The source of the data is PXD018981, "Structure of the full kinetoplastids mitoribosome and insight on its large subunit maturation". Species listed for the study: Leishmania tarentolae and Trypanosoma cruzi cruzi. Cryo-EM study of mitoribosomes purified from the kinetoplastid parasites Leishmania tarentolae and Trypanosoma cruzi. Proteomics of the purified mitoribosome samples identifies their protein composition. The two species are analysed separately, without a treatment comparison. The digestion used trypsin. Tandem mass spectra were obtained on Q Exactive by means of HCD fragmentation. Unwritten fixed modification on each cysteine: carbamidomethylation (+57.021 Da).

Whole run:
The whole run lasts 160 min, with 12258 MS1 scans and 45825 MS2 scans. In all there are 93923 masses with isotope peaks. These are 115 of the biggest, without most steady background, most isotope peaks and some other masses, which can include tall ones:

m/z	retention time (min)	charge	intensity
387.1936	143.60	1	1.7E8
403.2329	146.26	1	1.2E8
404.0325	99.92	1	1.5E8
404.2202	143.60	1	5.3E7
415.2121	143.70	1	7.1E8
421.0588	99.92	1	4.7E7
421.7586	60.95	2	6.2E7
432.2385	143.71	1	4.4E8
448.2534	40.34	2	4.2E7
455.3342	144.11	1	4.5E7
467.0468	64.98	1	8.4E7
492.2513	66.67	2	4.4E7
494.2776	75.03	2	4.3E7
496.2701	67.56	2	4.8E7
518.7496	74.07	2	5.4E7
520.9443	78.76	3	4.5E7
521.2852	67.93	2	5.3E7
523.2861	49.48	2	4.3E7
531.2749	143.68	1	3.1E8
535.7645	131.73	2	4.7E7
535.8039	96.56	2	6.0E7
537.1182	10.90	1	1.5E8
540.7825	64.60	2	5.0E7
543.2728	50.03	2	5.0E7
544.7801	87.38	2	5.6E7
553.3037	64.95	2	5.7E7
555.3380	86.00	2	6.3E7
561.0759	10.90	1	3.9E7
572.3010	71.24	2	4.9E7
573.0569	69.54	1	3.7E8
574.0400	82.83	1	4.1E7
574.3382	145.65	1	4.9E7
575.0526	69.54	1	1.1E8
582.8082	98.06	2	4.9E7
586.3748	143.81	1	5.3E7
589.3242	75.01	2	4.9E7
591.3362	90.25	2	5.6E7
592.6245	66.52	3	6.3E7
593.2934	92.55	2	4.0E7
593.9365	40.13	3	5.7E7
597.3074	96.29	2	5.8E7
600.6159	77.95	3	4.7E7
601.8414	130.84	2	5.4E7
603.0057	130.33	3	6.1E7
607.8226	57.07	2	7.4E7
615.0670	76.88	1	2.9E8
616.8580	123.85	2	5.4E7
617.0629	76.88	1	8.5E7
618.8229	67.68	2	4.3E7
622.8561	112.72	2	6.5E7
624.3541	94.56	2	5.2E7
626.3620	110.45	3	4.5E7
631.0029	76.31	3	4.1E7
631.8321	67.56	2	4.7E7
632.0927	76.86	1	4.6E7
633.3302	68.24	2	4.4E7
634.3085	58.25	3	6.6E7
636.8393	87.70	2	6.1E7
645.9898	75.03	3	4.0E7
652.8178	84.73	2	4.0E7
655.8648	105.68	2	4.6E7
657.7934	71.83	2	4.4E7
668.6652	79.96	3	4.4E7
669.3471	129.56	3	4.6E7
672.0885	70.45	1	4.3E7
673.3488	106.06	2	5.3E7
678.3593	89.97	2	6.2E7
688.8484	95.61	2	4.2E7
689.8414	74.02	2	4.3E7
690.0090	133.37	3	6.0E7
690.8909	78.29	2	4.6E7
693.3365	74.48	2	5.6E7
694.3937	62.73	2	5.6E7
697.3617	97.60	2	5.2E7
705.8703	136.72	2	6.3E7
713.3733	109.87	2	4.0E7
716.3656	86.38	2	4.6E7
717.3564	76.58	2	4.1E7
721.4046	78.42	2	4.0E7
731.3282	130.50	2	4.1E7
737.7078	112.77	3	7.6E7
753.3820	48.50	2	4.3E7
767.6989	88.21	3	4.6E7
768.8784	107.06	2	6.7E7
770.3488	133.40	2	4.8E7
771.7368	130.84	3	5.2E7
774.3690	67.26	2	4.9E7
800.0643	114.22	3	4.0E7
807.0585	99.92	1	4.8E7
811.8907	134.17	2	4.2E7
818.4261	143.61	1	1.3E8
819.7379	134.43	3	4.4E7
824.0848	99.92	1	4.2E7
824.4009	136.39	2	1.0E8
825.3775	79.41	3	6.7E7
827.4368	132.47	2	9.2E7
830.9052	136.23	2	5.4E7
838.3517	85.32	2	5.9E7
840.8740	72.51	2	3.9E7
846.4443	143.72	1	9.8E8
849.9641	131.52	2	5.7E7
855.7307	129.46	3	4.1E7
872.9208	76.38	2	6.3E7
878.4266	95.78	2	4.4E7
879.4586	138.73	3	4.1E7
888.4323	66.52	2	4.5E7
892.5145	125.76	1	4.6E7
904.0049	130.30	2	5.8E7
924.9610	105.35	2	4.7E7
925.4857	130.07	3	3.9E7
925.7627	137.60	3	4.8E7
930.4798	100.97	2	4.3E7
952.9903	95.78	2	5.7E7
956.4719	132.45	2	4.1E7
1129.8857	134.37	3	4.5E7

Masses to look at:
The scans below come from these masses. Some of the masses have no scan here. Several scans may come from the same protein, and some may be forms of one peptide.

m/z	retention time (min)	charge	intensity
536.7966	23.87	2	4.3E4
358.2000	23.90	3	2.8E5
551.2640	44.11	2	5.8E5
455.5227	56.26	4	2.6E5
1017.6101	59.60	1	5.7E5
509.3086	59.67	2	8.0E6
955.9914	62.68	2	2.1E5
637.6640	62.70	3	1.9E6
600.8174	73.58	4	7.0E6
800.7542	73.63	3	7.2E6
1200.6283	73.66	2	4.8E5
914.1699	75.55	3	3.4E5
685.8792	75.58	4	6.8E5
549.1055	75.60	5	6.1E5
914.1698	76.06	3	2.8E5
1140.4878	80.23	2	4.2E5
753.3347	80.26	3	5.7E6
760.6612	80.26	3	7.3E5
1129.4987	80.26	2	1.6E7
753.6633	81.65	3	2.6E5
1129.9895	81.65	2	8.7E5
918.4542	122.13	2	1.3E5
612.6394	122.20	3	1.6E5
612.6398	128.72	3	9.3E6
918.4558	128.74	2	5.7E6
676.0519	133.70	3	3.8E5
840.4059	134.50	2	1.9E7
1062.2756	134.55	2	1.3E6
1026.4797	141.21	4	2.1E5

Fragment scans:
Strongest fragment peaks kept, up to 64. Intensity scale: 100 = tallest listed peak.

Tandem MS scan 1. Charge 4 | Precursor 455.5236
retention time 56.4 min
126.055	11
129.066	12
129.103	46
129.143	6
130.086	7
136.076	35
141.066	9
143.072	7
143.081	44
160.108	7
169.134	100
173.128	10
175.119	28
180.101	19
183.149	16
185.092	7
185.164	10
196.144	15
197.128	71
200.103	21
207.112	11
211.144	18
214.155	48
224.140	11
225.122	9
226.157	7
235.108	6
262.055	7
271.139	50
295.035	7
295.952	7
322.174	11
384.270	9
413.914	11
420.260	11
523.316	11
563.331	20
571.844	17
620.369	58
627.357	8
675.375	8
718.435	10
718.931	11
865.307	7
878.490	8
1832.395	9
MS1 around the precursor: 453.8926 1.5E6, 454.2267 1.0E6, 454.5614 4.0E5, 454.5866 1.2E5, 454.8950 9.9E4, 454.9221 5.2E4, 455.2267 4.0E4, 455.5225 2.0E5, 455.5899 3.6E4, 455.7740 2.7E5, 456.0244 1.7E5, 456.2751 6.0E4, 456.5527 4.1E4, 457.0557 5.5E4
Peaks accounted for: 175.12 [y1 +R] | 563.33 [y5] | 523.32 [y9++] | 571.84 [y10++ +P] | 620.37 [y11++ +P] | 413.91 [y11+++] | 718.44 [y13++ +PV] | 143.08 [b2 +AA] | 271.14 [b3 +Q] | 420.26 [internal-PPPK] | 718.93 [y13++ M+1]
Likeliest peptide: AAQLPVPPPKTRPPPPR
Chance of being right: 0.99
Protein: Large ribosomal subunit protein uL29m (LtaPh_0402500, A0A640K7U3)

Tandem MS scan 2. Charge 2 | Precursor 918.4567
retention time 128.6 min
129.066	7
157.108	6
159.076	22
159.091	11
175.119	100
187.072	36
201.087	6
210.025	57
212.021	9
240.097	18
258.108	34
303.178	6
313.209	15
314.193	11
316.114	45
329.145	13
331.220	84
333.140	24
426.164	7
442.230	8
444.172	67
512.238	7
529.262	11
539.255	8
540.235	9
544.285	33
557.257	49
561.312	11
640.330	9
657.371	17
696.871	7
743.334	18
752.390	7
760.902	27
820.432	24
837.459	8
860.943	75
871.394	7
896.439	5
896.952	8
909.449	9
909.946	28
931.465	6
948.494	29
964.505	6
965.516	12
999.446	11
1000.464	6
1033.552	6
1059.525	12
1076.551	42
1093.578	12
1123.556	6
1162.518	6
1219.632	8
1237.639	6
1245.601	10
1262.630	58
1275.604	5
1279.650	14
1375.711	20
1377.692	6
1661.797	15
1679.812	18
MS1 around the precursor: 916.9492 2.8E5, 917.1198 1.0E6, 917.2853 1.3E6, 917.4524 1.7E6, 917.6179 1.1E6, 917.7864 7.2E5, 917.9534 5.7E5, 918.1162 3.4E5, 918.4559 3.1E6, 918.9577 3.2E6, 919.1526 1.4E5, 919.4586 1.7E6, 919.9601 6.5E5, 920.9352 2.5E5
Peaks accounted for: 175.12 [y1 +R] | 331.22 [y2 +R] | 561.31 [y4 +TE] | 837.46 [y6 +YI] | 965.52 [y7 +Q] | 1093.58 [y8 +Q] | 1279.65 [y9 +W] | 640.33 [y9++] | 696.87 [y10++ +L] | 760.90 [y11++ +Q] | 860.94 [y13++ +AE] | 187.07 [b2 +DA] | 316.11 [b3 +E] | 444.17 [b4 +Q] | 557.26 [b5 +L] | 743.33 [b6 +W] | 871.39 [b7 +Q] | 999.45 [b8 +Q] | 1162.52 [b9 +Y] | 1275.60 [b10 +I] | 1661.80 [b13 +TER] | 157.11 [y1-H2O] | 313.21 [y2-H2O] | 314.19 [y2-NH3] | 544.29 [y4-NH3] | 657.37 [y5-NH3] | 820.43 [y6-NH3] | 948.49 [y7-NH3] | 1076.55 [y8-NH3] | 1262.63 [y9-NH3] | 1375.71 [y10-NH3] | 752.39 [y11-NH3++] | 426.16 [b4-H2O] | 540.24 [b5-NH3] | 159.08 [a2] | 529.26 [a5] | 909.45 [p-H2O++] | 909.95 [p-NH3++] | 201.09 [internal-AE] | 240.10 [internal-EQ-H2O] | 258.11 [internal-EQ] | 329.15 [internal-AEQ] | 442.23 [internal-AEQL] | 159.09 [imm. W]
Likeliest peptide: DAEQLWQQYITERR
Chance of being right: 0.99
Protein: Large ribosomal subunit protein uL29m (LtaPh_0402500, A0A640K7U3)

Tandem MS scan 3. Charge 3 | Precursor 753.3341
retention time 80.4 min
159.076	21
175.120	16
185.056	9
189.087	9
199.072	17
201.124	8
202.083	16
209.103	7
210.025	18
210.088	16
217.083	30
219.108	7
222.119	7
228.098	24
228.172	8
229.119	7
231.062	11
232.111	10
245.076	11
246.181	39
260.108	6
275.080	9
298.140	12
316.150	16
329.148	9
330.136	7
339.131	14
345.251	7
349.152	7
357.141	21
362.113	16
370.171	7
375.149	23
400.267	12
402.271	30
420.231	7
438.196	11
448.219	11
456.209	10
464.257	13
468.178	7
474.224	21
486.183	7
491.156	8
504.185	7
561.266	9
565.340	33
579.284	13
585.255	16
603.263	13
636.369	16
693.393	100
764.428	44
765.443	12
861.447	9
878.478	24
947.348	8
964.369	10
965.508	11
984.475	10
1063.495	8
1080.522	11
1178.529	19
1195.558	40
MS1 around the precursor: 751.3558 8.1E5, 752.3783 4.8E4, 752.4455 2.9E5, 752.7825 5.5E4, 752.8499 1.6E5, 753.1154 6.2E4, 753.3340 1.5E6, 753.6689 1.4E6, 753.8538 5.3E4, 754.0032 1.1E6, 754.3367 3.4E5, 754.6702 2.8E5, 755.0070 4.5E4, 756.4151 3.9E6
Peaks accounted for: 246.18 [y2 +VK] | 345.25 [y3 +V] | 402.27 [y4 +G] | 565.34 [y5 +Y] | 636.37 [y6 +A] | 693.39 [y7 +G] | 764.43 [y8 +A] | 878.48 [y9 +N] | 965.51 [y10 +S] | 1080.52 [y11 +D] | 1195.56 [y12 +D] | 159.08 [b2 +GT] | 375.15 [b4 +SE] | 474.22 [b5 +V] | 603.26 [b6 +E] | 964.37 [b9 +SNC] | 228.17 [y2-H2O] | 861.45 [y9-NH3] | 1063.50 [y11-NH3] | 1178.53 [y12-NH3] | 228.10 [b3-H2O] | 357.14 [b4-H2O] | 456.21 [b5-H2O] | 585.26 [b6-H2O] | 947.35 [b9-NH3] | 189.09 [internal-TS] | 199.07 [internal-SE-H2O] | 201.12 [internal-EV-CO] | 202.08 [internal-SN] | 217.08 [internal-SE] | 229.12 [internal-EV] | 231.06 [internal-DD] | 232.11 [internal-CV-CO] | 260.11 [internal-CV] | 275.08 [internal-NC] | 298.14 [internal-SEV-H2O] | 316.15 [internal-SEV] | 349.15 [internal-GAYG] | 362.11 [internal-SNC] | 491.16 [internal-ESNC]
Likeliest peptide: GTSEVESNCVDDSNAGAYGVVK
Chance of being right: 0.99
Protein: Large ribosomal subunit protein uL29m (LtaPh_0402500, A0A640K7U3)

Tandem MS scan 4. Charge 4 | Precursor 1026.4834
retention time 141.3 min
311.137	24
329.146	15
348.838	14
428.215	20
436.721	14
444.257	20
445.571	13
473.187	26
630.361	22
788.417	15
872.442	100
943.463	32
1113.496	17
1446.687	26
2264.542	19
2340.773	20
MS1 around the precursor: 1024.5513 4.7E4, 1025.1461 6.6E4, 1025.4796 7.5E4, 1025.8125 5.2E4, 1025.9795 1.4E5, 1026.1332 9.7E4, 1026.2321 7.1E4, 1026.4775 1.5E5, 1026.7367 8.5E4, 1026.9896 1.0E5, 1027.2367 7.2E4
Peaks accounted for: 872.44 [y8] | 436.72 [y8++] | 943.46 [y9 +A] | 473.19 [b4] | 1113.50 [b8] | 428.22 [y8-NH3++] | 329.15 [internal-PGSS]
Likeliest peptide: DVEEYYKWPGSSTGGAESASVYDHTVVELAPGVYSGHR picked at isotope +3
Chance of being right: 0.60
Protein: Large ribosomal subunit protein uL29m (LtaPh_0402500, A0A640K7U3), if the peptide is right

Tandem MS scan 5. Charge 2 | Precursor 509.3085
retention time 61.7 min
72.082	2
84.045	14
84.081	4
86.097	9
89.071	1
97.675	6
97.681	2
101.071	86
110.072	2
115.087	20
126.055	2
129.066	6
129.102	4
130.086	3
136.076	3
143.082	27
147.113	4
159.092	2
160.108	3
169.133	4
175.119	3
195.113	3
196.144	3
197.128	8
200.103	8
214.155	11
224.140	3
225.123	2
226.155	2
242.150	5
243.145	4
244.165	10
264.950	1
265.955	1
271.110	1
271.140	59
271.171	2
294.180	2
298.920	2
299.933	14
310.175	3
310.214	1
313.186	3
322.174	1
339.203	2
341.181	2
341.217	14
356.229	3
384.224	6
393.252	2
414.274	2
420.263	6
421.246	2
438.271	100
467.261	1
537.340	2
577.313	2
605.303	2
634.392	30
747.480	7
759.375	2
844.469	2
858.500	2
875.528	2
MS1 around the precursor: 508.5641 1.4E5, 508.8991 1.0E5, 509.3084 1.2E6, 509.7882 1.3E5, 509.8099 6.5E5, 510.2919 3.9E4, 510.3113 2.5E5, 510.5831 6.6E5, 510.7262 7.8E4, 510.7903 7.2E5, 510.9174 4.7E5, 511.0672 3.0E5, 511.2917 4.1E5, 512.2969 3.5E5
Peaks accounted for: 147.11 [y1 +K] | 244.17 [y2 +P] | 341.22 [y3 +P] | 438.27 [y4 +P] | 537.34 [y5 +V] | 634.39 [y6 +P] | 747.48 [y7 +L] | 875.53 [y8 +Q] | 143.08 [b2 +AA] | 271.14 [b3 +Q] | 384.22 [b4 +L] | 129.10 [y1-H2O] | 130.09 [y1-NH3] | 226.16 [y2-H2O] | 420.26 [y4-H2O] | 421.25 [y4-NH3] | 858.50 [y8-NH3] | 115.09 [a2] | 243.15 [a3] | 356.23 [a4] | 169.13 [internal-PV-CO] | 195.11 [internal-PP] | 197.13 [internal-PV] | 200.10 [internal-AQ] | 214.16 [internal-QL-CO] | 242.15 [internal-QL] | 294.18 [internal-PVP] | 310.21 [internal-LPV] | 313.19 [internal-AQL] | 339.20 [internal-QLP] | 72.08 [imm. V] | 84.05 [imm. Q-NH3] | 84.08 [imm. K-NH3] | 86.10 [imm. L/I] | 101.07 [imm. Q]
Likeliest peptide: AAQLPVPPPK
Chance of being right: 0.99
Protein: Large ribosomal subunit protein uL29m (LtaPh_0402500, A0A640K7U3)

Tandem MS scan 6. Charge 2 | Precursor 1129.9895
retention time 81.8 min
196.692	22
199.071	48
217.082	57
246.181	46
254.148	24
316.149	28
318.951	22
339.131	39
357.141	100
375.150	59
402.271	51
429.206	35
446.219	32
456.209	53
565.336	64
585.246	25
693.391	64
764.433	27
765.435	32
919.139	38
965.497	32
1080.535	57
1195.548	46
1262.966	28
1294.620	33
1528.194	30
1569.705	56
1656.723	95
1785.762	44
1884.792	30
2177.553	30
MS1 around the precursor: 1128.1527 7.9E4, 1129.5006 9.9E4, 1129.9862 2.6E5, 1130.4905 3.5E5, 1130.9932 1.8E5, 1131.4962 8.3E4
Relative to scan 3, this peptide measures about 0.98 Da heavier. The peaks in common include that scan's y2, y4, y5, y7, y8, y10, y11 and y12.
Peaks accounted for: 246.18 [y2 +VK] | 402.27 [y4 +GV] | 565.34 [y5 +Y] | 693.39 [y7 +GA] | 764.43 [y8 +A] | 965.50 [y10 +SN] | 1080.54 [y11 +D] | 1195.55 [y12 +D] | 1294.62 [y13 +V] | 1569.71 [y15 +N[Deamidated]C] | 1656.72 [y16 +S] | 1785.76 [y17 +E] | 1884.79 [y18 +V] | 375.15 [b4] | 357.14 [b4-H2O] | 456.21 [b5-H2O] | 585.25 [b6-H2O] | 199.07 [internal-SE-H2O] | 217.08 [internal-SE] | 316.15 [internal-SEV]
Likeliest peptide: GTSEVESN[Deamidated]CVDDSNAGAYGVVK
Chance of being right: 0.98
Protein: Large ribosomal subunit protein uL29m (LtaPh_0402500, A0A640K7U3)

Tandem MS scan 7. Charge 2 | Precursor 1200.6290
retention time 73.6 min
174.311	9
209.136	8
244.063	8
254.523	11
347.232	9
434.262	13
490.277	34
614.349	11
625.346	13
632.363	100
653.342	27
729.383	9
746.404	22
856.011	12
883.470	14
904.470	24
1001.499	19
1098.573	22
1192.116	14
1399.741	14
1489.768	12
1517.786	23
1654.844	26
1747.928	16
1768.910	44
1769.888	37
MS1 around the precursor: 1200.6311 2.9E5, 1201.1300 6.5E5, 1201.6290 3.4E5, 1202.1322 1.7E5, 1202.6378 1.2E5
Peaks accounted for: 347.23 [y3 +TVK] | 434.26 [y4 +S] | 632.36 [y6 +PT] | 746.40 [y7 +N] | 883.47 [y8 +H] | 1399.74 [y14] | 1747.93 [y18] | 490.28 [b4] | 653.34 [b5 +Y] | 904.47 [b8 +PPG] | 1098.57 [b10 +PP] | 1517.79 [b15] | 1654.84 [b16 +H] | 1768.91 [b17 +N] | 614.35 [y6-H2O] | 729.38 [y7-NH3] | 625.35 [a5] | 1192.12 [p-NH3++]
Likeliest peptide: GIYRYPPGPPPPPGAHNPTSTVK
Chance of being right: 0.90
Protein: Large ribosomal subunit protein uL29m (LtaPh_0402500, A0A640K7U3)

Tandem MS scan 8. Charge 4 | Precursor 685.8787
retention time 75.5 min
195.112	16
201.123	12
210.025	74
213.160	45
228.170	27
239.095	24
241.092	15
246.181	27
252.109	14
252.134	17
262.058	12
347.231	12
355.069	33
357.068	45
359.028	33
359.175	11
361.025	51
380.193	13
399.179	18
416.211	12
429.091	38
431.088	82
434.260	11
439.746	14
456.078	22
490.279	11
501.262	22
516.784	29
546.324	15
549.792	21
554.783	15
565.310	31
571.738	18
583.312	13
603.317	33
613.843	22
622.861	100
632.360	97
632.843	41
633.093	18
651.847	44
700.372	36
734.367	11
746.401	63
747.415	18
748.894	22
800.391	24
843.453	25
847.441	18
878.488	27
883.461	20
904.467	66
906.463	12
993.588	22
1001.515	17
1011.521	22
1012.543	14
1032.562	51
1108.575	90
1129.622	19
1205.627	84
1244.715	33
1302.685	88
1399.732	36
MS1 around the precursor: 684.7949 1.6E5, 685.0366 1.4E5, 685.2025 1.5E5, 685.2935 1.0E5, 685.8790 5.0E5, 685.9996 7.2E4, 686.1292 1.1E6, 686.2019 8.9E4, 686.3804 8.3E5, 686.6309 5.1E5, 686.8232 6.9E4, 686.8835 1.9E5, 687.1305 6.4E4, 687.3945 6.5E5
Compared with scan 7, the neutral mass is about 340.24 Da heavier. The peaks in common include that scan's y3, y4, y6, y7, y8 and y14. Moved by the same mass: that scan's b5 to 993.59 (b8 here), b8 to 1244.72 (b11 here).
Peaks accounted for: 246.18 [y2 +VK] | 347.23 [y3 +T] | 434.26 [y4 +S] | 632.36 [y6 +PT] | 746.40 [y7 +N] | 883.46 [y8 +H] | 1011.52 [y10 +GA] | 1108.58 [y11 +P] | 554.78 [y11++] | 1205.63 [y12 +P] | 603.32 [y12++] | 1302.69 [y13 +P] | 651.85 [y13++] | 1399.73 [y14 +P] | 700.37 [y14++] | 748.89 [y15++ +P] | 583.31 [y18+++ +PPG] | 843.45 [y24+++] | 632.84 [y24++++] | 213.16 [b2 +LV] | 993.59 [b8] | 1244.72 [b11 +PPG] | 622.86 [b11++] | 228.17 [y2-H2O] | 195.11 [internal-PP] | 201.12 [internal-TV] | 252.11 [internal-HN] | 252.13 [internal-PPG] | 490.28 [internal-GIYR] | 633.09 [y24++++ M+1]
Likeliest peptide: LVKGIYRYPPGPPPPPGAHNPTSTVK
Chance of being right: 0.99
Protein: Large ribosomal subunit protein uL29m (LtaPh_0402500, A0A640K7U3)

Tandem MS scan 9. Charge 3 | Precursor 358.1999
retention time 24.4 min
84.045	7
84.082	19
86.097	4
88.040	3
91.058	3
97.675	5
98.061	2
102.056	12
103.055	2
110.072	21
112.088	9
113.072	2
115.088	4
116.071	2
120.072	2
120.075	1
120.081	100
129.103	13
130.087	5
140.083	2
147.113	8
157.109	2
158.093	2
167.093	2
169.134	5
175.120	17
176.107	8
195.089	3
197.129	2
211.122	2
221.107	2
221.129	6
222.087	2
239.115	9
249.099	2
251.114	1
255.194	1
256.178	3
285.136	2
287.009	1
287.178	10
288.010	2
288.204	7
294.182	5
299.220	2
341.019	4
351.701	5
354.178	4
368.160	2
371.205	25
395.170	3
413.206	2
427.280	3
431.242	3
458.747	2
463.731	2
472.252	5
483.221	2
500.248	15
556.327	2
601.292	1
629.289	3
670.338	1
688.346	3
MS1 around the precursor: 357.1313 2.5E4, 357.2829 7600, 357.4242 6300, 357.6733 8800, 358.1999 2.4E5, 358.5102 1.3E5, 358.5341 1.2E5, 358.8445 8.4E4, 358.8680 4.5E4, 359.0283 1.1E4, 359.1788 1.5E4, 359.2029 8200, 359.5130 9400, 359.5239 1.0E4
Peaks accounted for: 175.12 [y1 +R] | 288.20 [y2 +L] | 287.18 [y4++ +ER] | 351.70 [y5++ +E] | 458.75 [y7++ +VD] | 256.18 [b2 +RV] | 371.21 [b3 +D] | 500.25 [b4 +E] | 629.29 [b5 +E] | 157.11 [y1-H2O] | 158.09 [y1-NH3] | 427.28 [y3-NH3] | 556.33 [y4-NH3] | 354.18 [b3-NH3] | 483.22 [b4-NH3] | 472.25 [a4] | 84.05 [imm. E-H2O] | 86.10 [imm. L/I] | 88.04 [imm. D] | 102.06 [imm. E] | 112.09 [imm. R-NH3]
Likeliest peptide: RVDEERLR
Chance of being right: 0.99
Protein: Large ribosomal subunit protein uL29m (LtaPh_0402500, A0A640K7U3)

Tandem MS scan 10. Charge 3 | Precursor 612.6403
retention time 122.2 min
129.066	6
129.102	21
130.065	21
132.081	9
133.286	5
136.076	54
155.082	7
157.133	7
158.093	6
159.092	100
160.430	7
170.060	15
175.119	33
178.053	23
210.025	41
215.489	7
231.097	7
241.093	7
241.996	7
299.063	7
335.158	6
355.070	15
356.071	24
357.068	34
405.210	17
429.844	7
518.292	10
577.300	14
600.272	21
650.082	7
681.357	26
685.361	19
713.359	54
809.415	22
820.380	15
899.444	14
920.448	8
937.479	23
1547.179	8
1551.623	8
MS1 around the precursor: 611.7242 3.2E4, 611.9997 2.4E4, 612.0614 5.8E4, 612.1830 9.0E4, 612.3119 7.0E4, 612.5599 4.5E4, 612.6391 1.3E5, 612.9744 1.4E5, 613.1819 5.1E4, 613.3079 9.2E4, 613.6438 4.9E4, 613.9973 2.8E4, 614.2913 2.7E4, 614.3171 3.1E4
Peaks accounted for: 175.12 [y1 +R] | 405.21 [y3 +TE] | 518.29 [y4 +I] | 681.36 [y5 +Y] | 809.42 [y6 +Q] | 937.48 [y7 +Q] | 600.27 [b5] | 713.36 [b6 +L] | 899.44 [b7 +W] | 158.09 [y1-NH3] | 920.45 [y7-NH3] | 685.36 [a6] | 231.10 [internal-TE] | 136.08 [imm. Y] | 159.09 [imm. W]
Likeliest peptide: RDAEQLWQQYITER
Chance of being right: 0.99
Protein: Large ribosomal subunit protein uL29m (LtaPh_0402500, A0A640K7U3)

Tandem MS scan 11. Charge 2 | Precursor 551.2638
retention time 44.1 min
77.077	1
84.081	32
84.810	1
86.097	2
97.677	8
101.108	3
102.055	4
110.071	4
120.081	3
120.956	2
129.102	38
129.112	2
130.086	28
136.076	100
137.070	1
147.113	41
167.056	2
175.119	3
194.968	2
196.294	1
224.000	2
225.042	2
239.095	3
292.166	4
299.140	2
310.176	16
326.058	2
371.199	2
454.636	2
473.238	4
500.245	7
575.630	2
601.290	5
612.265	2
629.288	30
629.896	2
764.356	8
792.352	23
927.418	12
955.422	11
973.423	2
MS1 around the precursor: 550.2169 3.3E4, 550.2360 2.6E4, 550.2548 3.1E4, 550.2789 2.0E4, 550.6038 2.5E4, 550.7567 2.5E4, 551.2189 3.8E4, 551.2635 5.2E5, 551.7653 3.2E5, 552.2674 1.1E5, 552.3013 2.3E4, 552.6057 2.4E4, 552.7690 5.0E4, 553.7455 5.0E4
Peaks accounted for: 147.11 [y1 +K] | 310.18 [y2 +Y] | 473.24 [y3 +Y] | 371.20 [b3 +RDV] | 500.25 [b4 +E] | 629.29 [b5 +E] | 792.35 [b6 +Y] | 955.42 [b7 +Y] | 129.10 [y1-H2O] | 130.09 [y1-NH3] | 292.17 [y2-H2O] | 927.42 [y7-H2O] | 612.27 [b5-NH3] | 129.11 [a1] | 601.29 [a5] | 764.36 [a6] | 84.08 [imm. K-NH3] | 101.11 [imm. K] | 102.06 [imm. E] | 136.08 [imm. Y]
Likeliest peptide: RDVEEYYK
Chance of being right: 0.99
Protein: Large ribosomal subunit protein uL29m (LtaPh_0402500, A0A640K7U3)

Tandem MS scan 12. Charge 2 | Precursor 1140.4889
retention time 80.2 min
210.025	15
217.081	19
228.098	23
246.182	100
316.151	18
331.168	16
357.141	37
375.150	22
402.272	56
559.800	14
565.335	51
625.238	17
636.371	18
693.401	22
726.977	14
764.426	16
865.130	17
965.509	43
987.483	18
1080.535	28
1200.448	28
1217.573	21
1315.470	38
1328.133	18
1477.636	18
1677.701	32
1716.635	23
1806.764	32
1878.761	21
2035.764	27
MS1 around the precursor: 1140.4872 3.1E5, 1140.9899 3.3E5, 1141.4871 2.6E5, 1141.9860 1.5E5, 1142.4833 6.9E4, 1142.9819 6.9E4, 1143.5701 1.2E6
Relative to scan 3, the neutral mass is about 21.98 Da heavier. Shared peaks include that scan's y2, y4, y5, y6, y7, y8, y10 and y11.
Peaks accounted for: 246.18 [y2 +VK] | 402.27 [y4 +GV] | 565.34 [y5 +Y] | 636.37 [y6 +A] | 693.40 [y7 +G] | 764.43 [y8 +A] | 965.51 [y10 +SN] | 1080.54 [y11 +D] | 1677.70 [y16] | 1806.76 [y17 +E] | 375.15 [b4] | 1200.45 [b11] | 1315.47 [b12 +D] | 228.10 [b3-H2O] | 357.14 [b4-H2O] | 217.08 [internal-SE] | 316.15 [internal-SEV]
Likeliest peptide: GTSEVESNCVDDSNAGAYGVVK plus a sodium ion in place of a proton (+21.982 Da), site not determined
Chance of being right: 0.90
Protein: Large ribosomal subunit protein uL29m (LtaPh_0402500, A0A640K7U3)

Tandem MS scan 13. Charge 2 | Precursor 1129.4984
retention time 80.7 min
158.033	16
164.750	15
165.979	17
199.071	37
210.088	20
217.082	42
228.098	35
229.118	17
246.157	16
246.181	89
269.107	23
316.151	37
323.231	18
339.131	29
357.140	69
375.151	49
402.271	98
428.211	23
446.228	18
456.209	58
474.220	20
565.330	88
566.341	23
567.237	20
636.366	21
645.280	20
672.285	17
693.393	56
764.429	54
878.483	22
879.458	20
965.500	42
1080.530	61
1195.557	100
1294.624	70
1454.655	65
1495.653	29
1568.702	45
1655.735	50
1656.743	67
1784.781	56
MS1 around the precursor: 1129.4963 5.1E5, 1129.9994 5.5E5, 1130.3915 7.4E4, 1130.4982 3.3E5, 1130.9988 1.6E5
Same neutral mass as scan 3, at another charge and at about the same time. The peaks in common include scan 3's y4, y5, y6, y7, y8, y10, y11 and y12.
Peaks accounted for: 246.18 [y2 +VK] | 402.27 [y4 +GV] | 565.33 [y5 +Y] | 636.37 [y6 +A] | 693.39 [y7 +G] | 764.43 [y8 +A] | 965.50 [y10 +SN] | 1080.53 [y11 +D] | 1195.56 [y12 +D] | 1294.62 [y13 +V] | 1454.66 [y14 +C] | 1568.70 [y15 +N] | 1655.74 [y16 +S] | 1784.78 [y17 +E] | 375.15 [b4] | 474.22 [b5 +V] | 228.10 [b3-H2O] | 357.14 [b4-H2O] | 456.21 [b5-H2O] | 672.29 [b7-H2O] | 199.07 [internal-SE-H2O] | 217.08 [internal-SE] | 229.12 [internal-EV] | 316.15 [internal-SEV] | 1656.74 [y16 M+1]
Likeliest peptide: GTSEVESNCVDDSNAGAYGVVK
Chance of being right: 0.99
Protein: Large ribosomal subunit protein uL29m (LtaPh_0402500, A0A640K7U3)

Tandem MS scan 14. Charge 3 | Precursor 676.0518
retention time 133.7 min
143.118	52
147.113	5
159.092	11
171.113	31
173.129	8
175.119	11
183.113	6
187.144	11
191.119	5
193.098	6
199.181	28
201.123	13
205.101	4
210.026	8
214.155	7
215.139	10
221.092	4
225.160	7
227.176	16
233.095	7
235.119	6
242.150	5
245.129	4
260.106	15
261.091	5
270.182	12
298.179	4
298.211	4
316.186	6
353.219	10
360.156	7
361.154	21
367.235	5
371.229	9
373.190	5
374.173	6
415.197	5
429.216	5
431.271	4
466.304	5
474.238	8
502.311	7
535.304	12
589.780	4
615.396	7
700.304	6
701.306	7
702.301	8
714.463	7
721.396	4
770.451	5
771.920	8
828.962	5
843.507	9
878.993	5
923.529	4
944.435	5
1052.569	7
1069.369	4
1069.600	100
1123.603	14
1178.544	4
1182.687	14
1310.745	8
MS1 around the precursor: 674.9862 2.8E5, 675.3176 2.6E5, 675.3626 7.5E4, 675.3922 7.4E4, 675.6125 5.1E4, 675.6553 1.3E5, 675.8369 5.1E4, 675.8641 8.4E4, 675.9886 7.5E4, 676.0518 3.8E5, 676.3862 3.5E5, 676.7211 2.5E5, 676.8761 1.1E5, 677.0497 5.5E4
Peaks accounted for: 175.12 [y1 +R] | 431.27 [y3 +QK] | 502.31 [y4 +A] | 615.40 [y5 +L] | 714.46 [y6 +V] | 843.51 [y7 +E] | 1069.60 [y9 +PE] | 535.30 [y9++] | 1182.69 [y10 +L] | 1310.75 [y11 +Q] | 721.40 [y12++ +M] | 771.92 [y13++ +T] | 878.99 [y15++ +TL] | 171.11 [b2 +GI] | 270.18 [b3 +V] | 371.23 [b4 +T] | 1052.57 [y9-NH3] | 353.22 [b4-H2O] | 466.30 [b5-H2O] | 143.12 [a2] | 173.13 [internal-VT-CO] | 183.11 [internal-VT-H2O] | 187.14 [internal-TL-CO] | 201.12 [internal-VT] | 205.10 [internal-TM-CO] | 214.16 [internal-QL-CO] | 215.14 [internal-TL] | 233.10 [internal-TM] | 242.15 [internal-QL] | 260.11 [internal-MQ] | 298.18 [internal-TLT-H2O] | 316.19 [internal-TLT] | 361.15 [internal-TMQ] | 373.19 [internal-MQL] | 474.24 [internal-LTMQ]
Likeliest peptide: GIVTLTMQLPEEVLAQKR
Chance of being right: 0.99
Protein: Large ribosomal subunit protein uL29m (LtaPh_0402500, A0A640K7U3)

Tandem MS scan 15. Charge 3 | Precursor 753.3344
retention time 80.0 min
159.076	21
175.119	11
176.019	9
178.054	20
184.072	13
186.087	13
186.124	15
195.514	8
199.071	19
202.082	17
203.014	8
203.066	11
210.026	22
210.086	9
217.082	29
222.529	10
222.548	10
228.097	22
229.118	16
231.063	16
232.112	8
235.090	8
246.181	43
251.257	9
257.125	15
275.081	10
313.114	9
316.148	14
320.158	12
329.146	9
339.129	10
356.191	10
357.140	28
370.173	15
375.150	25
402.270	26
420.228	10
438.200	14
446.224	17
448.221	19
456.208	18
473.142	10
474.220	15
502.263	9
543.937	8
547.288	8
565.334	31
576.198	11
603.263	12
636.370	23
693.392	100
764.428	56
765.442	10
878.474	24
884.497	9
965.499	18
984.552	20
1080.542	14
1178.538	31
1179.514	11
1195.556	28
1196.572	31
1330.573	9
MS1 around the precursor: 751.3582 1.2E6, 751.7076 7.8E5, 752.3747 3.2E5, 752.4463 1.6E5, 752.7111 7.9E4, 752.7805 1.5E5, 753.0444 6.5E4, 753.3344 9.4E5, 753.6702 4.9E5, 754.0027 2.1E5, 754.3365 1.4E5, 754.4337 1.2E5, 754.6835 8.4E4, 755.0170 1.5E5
The same neutral mass as scan 13, in a different charge state. Shared peaks include that scan's y4, y5, y6, y7, y8, y10, y11 and y12.
Peaks accounted for: 246.18 [y2 +VK] | 402.27 [y4 +GV] | 565.33 [y5 +Y] | 636.37 [y6 +A] | 693.39 [y7 +G] | 764.43 [y8 +A] | 878.47 [y9 +N] | 965.50 [y10 +S] | 1080.54 [y11 +D] | 1195.56 [y12 +D] | 159.08 [b2 +GT] | 375.15 [b4 +SE] | 474.22 [b5 +V] | 603.26 [b6 +E] | 1178.54 [y12-NH3] | 228.10 [b3-H2O] | 357.14 [b4-H2O] | 456.21 [b5-H2O] | 446.22 [a5] | 184.07 [internal-SN-H2O] | 186.09 [internal-NA] | 199.07 [internal-SE-H2O] | 202.08 [internal-SN] | 203.07 [internal-DS] | 217.08 [internal-SE] | 229.12 [internal-EV] | 231.06 [internal-DD] | 275.08 [internal-NC] | 316.15 [internal-SEV] | 320.16 [internal-YGV]
Likeliest peptide: GTSEVESNCVDDSNAGAYGVVK
Chance of being right: 0.99
Protein: Large ribosomal subunit protein uL29m (LtaPh_0402500, A0A640K7U3)

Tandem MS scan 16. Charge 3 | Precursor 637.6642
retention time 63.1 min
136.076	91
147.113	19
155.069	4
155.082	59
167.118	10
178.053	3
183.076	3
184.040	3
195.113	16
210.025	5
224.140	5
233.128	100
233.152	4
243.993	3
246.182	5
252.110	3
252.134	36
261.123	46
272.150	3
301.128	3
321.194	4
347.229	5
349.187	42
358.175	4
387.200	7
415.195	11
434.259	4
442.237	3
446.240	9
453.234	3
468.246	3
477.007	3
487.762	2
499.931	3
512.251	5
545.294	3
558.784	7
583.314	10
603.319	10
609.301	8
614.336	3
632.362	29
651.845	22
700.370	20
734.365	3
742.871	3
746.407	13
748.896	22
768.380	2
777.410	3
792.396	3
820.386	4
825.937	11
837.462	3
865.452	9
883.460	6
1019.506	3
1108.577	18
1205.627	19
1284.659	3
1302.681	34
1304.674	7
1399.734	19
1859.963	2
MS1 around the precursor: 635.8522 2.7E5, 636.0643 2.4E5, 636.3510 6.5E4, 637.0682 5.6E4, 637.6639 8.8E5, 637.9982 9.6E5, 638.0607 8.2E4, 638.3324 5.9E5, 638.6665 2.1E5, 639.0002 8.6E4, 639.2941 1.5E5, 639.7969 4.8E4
Compared with scan 7, this peptide measures about 489.27 Da lighter. Recurring here: that scan's y3, y4, y6, y7, y8 and y14. Shifted by that mass: that scan's b8 to 415.20 (b4 here), b10 to 609.30 (b6 here).
Peaks accounted for: 147.11 [y1 +K] | 246.18 [y2 +V] | 347.23 [y3 +T] | 434.26 [y4 +S] | 632.36 [y6 +PT] | 746.41 [y7 +N] | 883.46 [y8 +H] | 442.24 [y8++] | 1108.58 [y11 +PGA] | 1205.63 [y12 +P] | 603.32 [y12++] | 1302.68 [y13 +P] | 651.85 [y13++] | 1399.73 [y14 +P] | 700.37 [y14++] | 748.90 [y15++ +P] | 777.41 [y16++ +G] | 825.94 [y17++ +P] | 583.31 [y18+++ +P] | 261.12 [b2 +YP] | 358.18 [b3 +P] | 415.20 [b4 +G] | 512.25 [b5 +P] | 609.30 [b6 +P] | 865.45 [y8-H2O] | 1284.66 [y13-H2O] | 233.13 [a2] | 387.20 [a4] | 155.08 [internal-PG] | 167.12 [internal-PP-CO] | 195.11 [internal-PP] | 252.11 [internal-HN] | 252.13 [internal-PPG] | 349.19 [internal-PPGP] | 446.24 [internal-PPGPP] | 136.08 [imm. Y]
Likeliest peptide: YPPGPPPPPGAHNPTSTVK
Chance of being right: 0.99
Protein: Large ribosomal subunit protein uL29m (LtaPh_0402500, A0A640K7U3)

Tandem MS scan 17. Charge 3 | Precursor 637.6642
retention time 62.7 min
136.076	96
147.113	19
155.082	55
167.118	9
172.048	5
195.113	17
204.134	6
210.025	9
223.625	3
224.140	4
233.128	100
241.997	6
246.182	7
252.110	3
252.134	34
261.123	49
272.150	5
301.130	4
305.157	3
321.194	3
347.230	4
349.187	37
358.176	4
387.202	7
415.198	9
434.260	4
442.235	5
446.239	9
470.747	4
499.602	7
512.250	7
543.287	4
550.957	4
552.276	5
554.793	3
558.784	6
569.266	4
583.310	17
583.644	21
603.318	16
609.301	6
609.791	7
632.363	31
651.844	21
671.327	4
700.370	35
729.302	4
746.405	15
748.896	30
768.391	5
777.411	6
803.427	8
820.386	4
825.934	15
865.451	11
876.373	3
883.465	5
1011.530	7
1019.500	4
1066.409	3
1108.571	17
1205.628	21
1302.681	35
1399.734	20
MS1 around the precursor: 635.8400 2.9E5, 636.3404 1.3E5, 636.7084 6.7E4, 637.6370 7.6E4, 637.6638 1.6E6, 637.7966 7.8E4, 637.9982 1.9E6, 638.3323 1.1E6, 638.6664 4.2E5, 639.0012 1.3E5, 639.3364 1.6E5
Same precursor as scan 16 and at about the same time. The peaks in common include scan 16's y13, y13++, y14, y14++, y15++, y16++, y17++ and y18+++.
Peaks accounted for: 147.11 [y1 +K] | 246.18 [y2 +V] | 347.23 [y3 +T] | 434.26 [y4 +S] | 632.36 [y6 +PT] | 746.41 [y7 +N] | 883.47 [y8 +H] | 442.24 [y8++] | 1011.53 [y10 +GA] | 1108.57 [y11 +P] | 554.79 [y11++] | 1205.63 [y12 +P] | 603.32 [y12++] | 1302.68 [y13 +P] | 651.84 [y13++] | 1399.73 [y14 +P] | 700.37 [y14++] | 748.90 [y15++ +P] | 777.41 [y16++ +G] | 825.93 [y17++ +P] | 550.96 [y17+++] | 583.31 [y18+++ +P] | 261.12 [b2 +YP] | 358.18 [b3 +P] | 415.20 [b4 +G] | 512.25 [b5 +P] | 609.30 [b6 +P] | 865.45 [y8-H2O] | 233.13 [a2] | 387.20 [a4] | 155.08 [internal-PG] | 167.12 [internal-PP-CO] | 195.11 [internal-PP] | 252.11 [internal-HN] | 252.13 [internal-PPG] | 349.19 [internal-PPGP] | 446.24 [internal-PPGPP] | 136.08 [imm. Y] | 583.64 [y18+++ M+1]
Likeliest peptide: YPPGPPPPPGAHNPTSTVK
Chance of being right: 0.99
Protein: Large ribosomal subunit protein uL29m (LtaPh_0402500, A0A640K7U3)

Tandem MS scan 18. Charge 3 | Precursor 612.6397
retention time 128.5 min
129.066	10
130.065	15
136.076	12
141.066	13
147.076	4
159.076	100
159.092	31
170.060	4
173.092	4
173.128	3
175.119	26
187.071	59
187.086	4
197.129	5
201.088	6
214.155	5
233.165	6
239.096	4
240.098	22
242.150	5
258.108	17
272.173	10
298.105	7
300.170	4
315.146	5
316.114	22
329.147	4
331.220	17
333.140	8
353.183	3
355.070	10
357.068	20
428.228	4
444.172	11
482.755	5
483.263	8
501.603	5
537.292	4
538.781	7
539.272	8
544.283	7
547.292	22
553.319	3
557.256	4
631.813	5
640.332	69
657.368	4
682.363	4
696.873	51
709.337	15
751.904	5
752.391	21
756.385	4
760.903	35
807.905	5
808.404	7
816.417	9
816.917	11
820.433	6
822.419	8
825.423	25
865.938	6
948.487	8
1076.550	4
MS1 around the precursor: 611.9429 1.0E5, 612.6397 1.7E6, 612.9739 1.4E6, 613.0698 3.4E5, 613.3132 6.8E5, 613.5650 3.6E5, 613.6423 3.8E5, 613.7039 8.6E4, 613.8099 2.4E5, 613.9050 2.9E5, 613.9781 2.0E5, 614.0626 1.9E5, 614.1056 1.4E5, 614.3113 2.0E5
The same neutral mass as scan 2, in a different charge state and at about the same time. The peaks in common include scan 2's b3, b4, b5, y1, y2, y9++, y10++ and y11++.
Peaks accounted for: 175.12 [y1 +R] | 331.22 [y2 +R] | 483.26 [y7++] | 547.29 [y8++ +Q] | 640.33 [y9++ +W] | 696.87 [y10++ +L] | 760.90 [y11++ +Q] | 825.42 [y12++ +E] | 187.07 [b2 +DA] | 316.11 [b3 +E] | 444.17 [b4 +Q] | 557.26 [b5 +L] | 544.28 [y4-NH3] | 657.37 [y5-NH3] | 820.43 [y6-NH3] | 948.49 [y7-NH3] | 1076.55 [y8-NH3] | 538.78 [y8-NH3++] | 631.81 [y9-NH3++] | 751.90 [y11-H2O++] | 752.39 [y11-NH3++] | 816.42 [y12-H2O++] | 816.92 [y12-NH3++] | 298.11 [b3-H2O] | 159.08 [a2] | 173.09 [internal-AE-CO] | 201.09 [internal-AE] | 214.16 [internal-QL-CO] | 240.10 [internal-EQ-H2O] | 242.15 [internal-QL] | 258.11 [internal-EQ] | 300.17 [internal-LW] | 315.15 [internal-WQ] | 329.15 [internal-AEQ] | 428.23 [internal-QLW] | 136.08 [imm. Y] | 159.09 [imm. W]
Likeliest peptide: DAEQLWQQYITERR
Chance of being right: 0.99
Protein: Large ribosomal subunit protein uL29m (LtaPh_0402500, A0A640K7U3)

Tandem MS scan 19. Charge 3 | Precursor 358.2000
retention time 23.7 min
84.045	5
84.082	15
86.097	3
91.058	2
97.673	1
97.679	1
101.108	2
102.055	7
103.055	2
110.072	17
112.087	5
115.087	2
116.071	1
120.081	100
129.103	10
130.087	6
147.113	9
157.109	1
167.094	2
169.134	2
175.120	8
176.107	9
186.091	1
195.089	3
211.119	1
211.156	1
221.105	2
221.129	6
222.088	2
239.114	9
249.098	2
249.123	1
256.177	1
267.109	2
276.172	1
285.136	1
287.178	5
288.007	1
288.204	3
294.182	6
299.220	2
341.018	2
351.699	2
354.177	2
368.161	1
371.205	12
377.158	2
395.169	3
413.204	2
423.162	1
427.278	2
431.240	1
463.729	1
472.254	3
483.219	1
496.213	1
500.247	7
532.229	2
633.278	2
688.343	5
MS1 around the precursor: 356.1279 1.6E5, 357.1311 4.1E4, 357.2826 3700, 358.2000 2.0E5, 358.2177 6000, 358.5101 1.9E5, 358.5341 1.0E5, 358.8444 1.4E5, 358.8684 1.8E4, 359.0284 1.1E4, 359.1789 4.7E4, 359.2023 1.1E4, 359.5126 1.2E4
Same precursor as scan 9. Shared peaks include scan 9's b2, b3, b4, y1, y2, y4++ and y5++.
Peaks accounted for: 175.12 [y1 +R] | 288.20 [y2 +L] | 287.18 [y4++ +ER] | 351.70 [y5++ +E] | 256.18 [b2 +RV] | 371.21 [b3 +D] | 500.25 [b4 +E] | 157.11 [y1-H2O] | 427.28 [y3-NH3] | 354.18 [b3-NH3] | 483.22 [b4-NH3] | 472.25 [a4] | 84.05 [imm. E-H2O] | 86.10 [imm. L/I] | 102.06 [imm. E] | 112.09 [imm. R-NH3]
Likeliest peptide: RVDEERLR
Chance of being right: 0.99
Protein: Large ribosomal subunit protein uL29m (LtaPh_0402500, A0A640K7U3)

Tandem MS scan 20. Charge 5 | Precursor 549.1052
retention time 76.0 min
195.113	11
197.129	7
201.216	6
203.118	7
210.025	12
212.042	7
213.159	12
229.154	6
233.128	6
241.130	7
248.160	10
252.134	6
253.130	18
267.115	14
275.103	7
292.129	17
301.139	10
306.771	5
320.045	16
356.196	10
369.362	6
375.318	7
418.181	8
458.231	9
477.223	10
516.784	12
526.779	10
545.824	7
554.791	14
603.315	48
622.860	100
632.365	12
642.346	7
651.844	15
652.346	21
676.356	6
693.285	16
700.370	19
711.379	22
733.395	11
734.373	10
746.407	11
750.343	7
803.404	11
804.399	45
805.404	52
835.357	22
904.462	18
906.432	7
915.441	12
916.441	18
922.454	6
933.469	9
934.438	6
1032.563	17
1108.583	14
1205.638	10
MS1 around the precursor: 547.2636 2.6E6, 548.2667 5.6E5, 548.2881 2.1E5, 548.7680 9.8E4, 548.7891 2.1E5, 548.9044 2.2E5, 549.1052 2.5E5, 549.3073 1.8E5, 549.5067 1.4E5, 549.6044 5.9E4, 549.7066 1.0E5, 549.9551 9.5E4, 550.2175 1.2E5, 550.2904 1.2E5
Peaks accounted for: 632.37 [y6] | 746.41 [y7 +N] | 1108.58 [y11] | 554.79 [y11++] | 1205.64 [y12 +P] | 603.32 [y12++] | 651.84 [y13++ +P] | 700.37 [y14++ +P] | 213.16 [b2 +LV] | 545.82 [b9++] | 622.86 [b11++ +PG] | 229.15 [y2-NH3] | 252.13 [internal-PPG] | 477.22 [internal-PGAHN] | 652.35 [y13++ M+1]
Likeliest peptide: LVKGIYRYPPGPPPPPGAHNPTSTVK picked at isotope +1
Chance of being right: 0.90
Protein: Large ribosomal subunit protein uL29m (LtaPh_0402500, A0A640K7U3)

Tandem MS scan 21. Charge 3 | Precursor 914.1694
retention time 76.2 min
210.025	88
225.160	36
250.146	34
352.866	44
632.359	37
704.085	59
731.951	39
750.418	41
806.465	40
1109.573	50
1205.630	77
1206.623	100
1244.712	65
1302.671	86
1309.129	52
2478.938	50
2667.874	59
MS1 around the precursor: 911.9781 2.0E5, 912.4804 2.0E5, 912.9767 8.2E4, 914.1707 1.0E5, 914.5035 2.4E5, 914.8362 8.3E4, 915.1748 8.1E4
The same neutral mass as scan 8, in a different charge state. Shared peaks include scan 8's b11, y6, y12 and y13.
Peaks accounted for: 632.36 [y6] | 1205.63 [y12] | 1302.67 [y13 +P] | 1244.71 [b11] | 1206.62 [y12 M+1]
Likeliest peptide: LVKGIYRYPPGPPPPPGAHNPTSTVK
Chance of being right: 0.60
Protein: Large ribosomal subunit protein uL29m (LtaPh_0402500, A0A640K7U3), if the peptide is right

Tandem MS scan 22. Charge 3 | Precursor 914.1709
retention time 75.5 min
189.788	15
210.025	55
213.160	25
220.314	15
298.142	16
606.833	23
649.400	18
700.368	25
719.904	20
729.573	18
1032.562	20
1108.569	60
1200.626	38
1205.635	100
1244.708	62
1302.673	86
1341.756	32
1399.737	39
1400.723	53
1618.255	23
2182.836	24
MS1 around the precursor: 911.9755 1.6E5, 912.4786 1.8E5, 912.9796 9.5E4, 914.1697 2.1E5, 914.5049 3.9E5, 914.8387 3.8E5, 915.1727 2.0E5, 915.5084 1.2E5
The same neutral mass as scan 8, in a different charge state and at about the same time. The peaks in common include that scan's b2, b11, y11, y12, y13, y14 and y14++.
Peaks accounted for: 1108.57 [y11] | 1205.64 [y12 +P] | 1302.67 [y13 +P] | 1399.74 [y14 +P] | 700.37 [y14++] | 1200.63 [y23++] | 213.16 [b2 +LV] | 1244.71 [b11] | 1341.76 [b12 +P] | 719.90 [b13++ +P]
Likeliest peptide: LVKGIYRYPPGPPPPPGAHNPTSTVK
Chance of being right: 0.90
Protein: Large ribosomal subunit protein uL29m (LtaPh_0402500, A0A640K7U3)

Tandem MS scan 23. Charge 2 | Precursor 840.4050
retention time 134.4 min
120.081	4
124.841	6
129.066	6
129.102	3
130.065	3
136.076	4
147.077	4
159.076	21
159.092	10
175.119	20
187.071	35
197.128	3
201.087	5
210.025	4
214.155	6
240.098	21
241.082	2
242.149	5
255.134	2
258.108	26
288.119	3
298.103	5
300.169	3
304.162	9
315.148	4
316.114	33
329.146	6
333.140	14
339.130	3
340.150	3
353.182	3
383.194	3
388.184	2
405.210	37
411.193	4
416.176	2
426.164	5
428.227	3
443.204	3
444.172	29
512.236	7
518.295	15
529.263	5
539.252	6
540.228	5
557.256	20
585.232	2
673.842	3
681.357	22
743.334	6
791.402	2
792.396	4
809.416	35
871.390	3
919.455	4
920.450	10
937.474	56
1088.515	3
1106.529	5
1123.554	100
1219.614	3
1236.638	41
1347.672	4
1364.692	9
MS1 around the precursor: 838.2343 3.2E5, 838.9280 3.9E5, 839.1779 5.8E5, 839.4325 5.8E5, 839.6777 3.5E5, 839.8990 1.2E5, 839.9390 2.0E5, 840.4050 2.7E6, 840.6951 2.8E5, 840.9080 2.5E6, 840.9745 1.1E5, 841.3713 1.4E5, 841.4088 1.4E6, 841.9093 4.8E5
Compared with scan 18, the neutral mass is about 156.10 Da lighter. Recurring here: that scan's b2, b3, b4, b5 and y1.
Peaks accounted for: 175.12 [y1 +R] | 304.16 [y2 +E] | 405.21 [y3 +T] | 518.30 [y4 +I] | 681.36 [y5 +Y] | 809.42 [y6 +Q] | 937.47 [y7 +Q] | 1123.55 [y8 +W] | 1236.64 [y9 +L] | 1364.69 [y10 +Q] | 187.07 [b2 +DA] | 316.11 [b3 +E] | 444.17 [b4 +Q] | 557.26 [b5 +L] | 743.33 [b6 +W] | 871.39 [b7 +Q] | 388.18 [y3-NH3] | 791.40 [y6-H2O] | 792.40 [y6-NH3] | 919.46 [y7-H2O] | 920.45 [y7-NH3] | 1106.53 [y8-NH3] | 1219.61 [y9-NH3] | 1347.67 [y10-NH3] | 673.84 [y10-H2O++] | 298.10 [b3-H2O] | 426.16 [b4-H2O] | 539.25 [b5-H2O] | 540.23 [b5-NH3] | 159.08 [a2] | 288.12 [a3] | 416.18 [a4] | 529.26 [a5] | 201.09 [internal-AE] | 214.16 [internal-QL-CO] | 240.10 [internal-EQ-H2O] | 242.15 [internal-QL] | 258.11 [internal-EQ] | 300.17 [internal-LW] | 315.15 [internal-WQ] | 329.15 [internal-AEQ] | 428.23 [internal-QLW] | 443.20 [internal-WQQ] | 136.08 [imm. Y] | 159.09 [imm. W]
Likeliest peptide: DAEQLWQQYITER
Chance of being right: 0.99
Protein: Large ribosomal subunit protein uL29m (LtaPh_0402500, A0A640K7U3)

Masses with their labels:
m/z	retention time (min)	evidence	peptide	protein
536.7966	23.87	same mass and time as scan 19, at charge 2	RVDEERLR	Large ribosomal subunit protein uL29m (A0A640K7U3)
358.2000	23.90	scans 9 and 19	RVDEERLR	Large ribosomal subunit protein uL29m (A0A640K7U3)
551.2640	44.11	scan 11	RDVEEYYK	Large ribosomal subunit protein uL29m (A0A640K7U3)
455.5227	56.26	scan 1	AAQLPVPPPKTRPPPPR	Large ribosomal subunit protein uL29m (A0A640K7U3)
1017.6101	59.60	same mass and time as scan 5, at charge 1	AAQLPVPPPK	Large ribosomal subunit protein uL29m (A0A640K7U3)
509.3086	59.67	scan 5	AAQLPVPPPK	Large ribosomal subunit protein uL29m (A0A640K7U3)
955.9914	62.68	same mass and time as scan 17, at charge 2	YPPGPPPPPGAHNPTSTVK	Large ribosomal subunit protein uL29m (A0A640K7U3)
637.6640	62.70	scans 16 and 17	YPPGPPPPPGAHNPTSTVK	Large ribosomal subunit protein uL29m (A0A640K7U3)
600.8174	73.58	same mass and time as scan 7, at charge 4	GIYRYPPGPPPPPGAHNPTSTVK	Large ribosomal subunit protein uL29m (A0A640K7U3)
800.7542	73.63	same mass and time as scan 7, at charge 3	GIYRYPPGPPPPPGAHNPTSTVK	Large ribosomal subunit protein uL29m (A0A640K7U3)
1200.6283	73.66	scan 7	GIYRYPPGPPPPPGAHNPTSTVK	Large ribosomal subunit protein uL29m (A0A640K7U3)
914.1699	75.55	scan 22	LVKGIYRYPPGPPPPPGAHNPTSTVK	Large ribosomal subunit protein uL29m (A0A640K7U3)
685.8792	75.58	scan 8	LVKGIYRYPPGPPPPPGAHNPTSTVK	Large ribosomal subunit protein uL29m (A0A640K7U3)
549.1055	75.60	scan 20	LVKGIYRYPPGPPPPPGAHNPTSTVK picked at isotope +1	Large ribosomal subunit protein uL29m (A0A640K7U3)
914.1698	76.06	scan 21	LVKGIYRYPPGPPPPPGAHNPTSTVK (uncertain)	Large ribosomal subunit protein uL29m (A0A640K7U3), if the peptide is right
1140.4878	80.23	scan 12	GTSEVESNCVDDSNAGAYGVVK plus a sodium ion in place of a proton (+21.982 Da), site not determined	Large ribosomal subunit protein uL29m (A0A640K7U3)
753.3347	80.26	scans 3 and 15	GTSEVESNCVDDSNAGAYGVVK	Large ribosomal subunit protein uL29m (A0A640K7U3)
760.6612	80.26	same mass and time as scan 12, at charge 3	GTSEVESNCVDDSNAGAYGVVK + a sodium ion in place of a proton (+21.982 Da) (site open)	Large ribosomal subunit protein uL29m (A0A640K7U3)
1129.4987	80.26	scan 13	GTSEVESNCVDDSNAGAYGVVK	Large ribosomal subunit protein uL29m (A0A640K7U3)
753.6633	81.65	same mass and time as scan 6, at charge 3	GTSEVESN[Deamidated]CVDDSNAGAYGVVK	Large ribosomal subunit protein uL29m (A0A640K7U3)
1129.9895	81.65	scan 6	GTSEVESN[Deamidated]CVDDSNAGAYGVVK	Large ribosomal subunit protein uL29m (A0A640K7U3)
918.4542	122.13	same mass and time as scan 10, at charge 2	RDAEQLWQQYITER	Large ribosomal subunit protein uL29m (A0A640K7U3)
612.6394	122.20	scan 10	RDAEQLWQQYITER	Large ribosomal subunit protein uL29m (A0A640K7U3)
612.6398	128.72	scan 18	DAEQLWQQYITERR	Large ribosomal subunit protein uL29m (A0A640K7U3)
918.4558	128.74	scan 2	DAEQLWQQYITERR	Large ribosomal subunit protein uL29m (A0A640K7U3)
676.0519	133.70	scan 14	GIVTLTMQLPEEVLAQKR	Large ribosomal subunit protein uL29m (A0A640K7U3)
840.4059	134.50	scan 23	DAEQLWQQYITER	Large ribosomal subunit protein uL29m (A0A640K7U3)
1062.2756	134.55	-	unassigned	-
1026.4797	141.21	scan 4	DVEEYYKWPGSSTGGAESASVYDHTVVELAPGVYSGHR picked at isotope +3 (uncertain)	Large ribosomal subunit protein uL29m (A0A640K7U3), if the peptide is right

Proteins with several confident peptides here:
- Scans 1, 2, 3, 5, 6, 7, 8, 9, 10, 11, 12, 13, 14, 15, 16, 17, 18, 19, 20, 22 and 23: 12 peptides of Large ribosomal subunit protein uL29m (LtaPh_0402500, A0A640K7U3). These scans cover residues 117-142, 148-155, 169-207 and 239-277 of its 480 residues. Scans 4 and 21 may belong here too.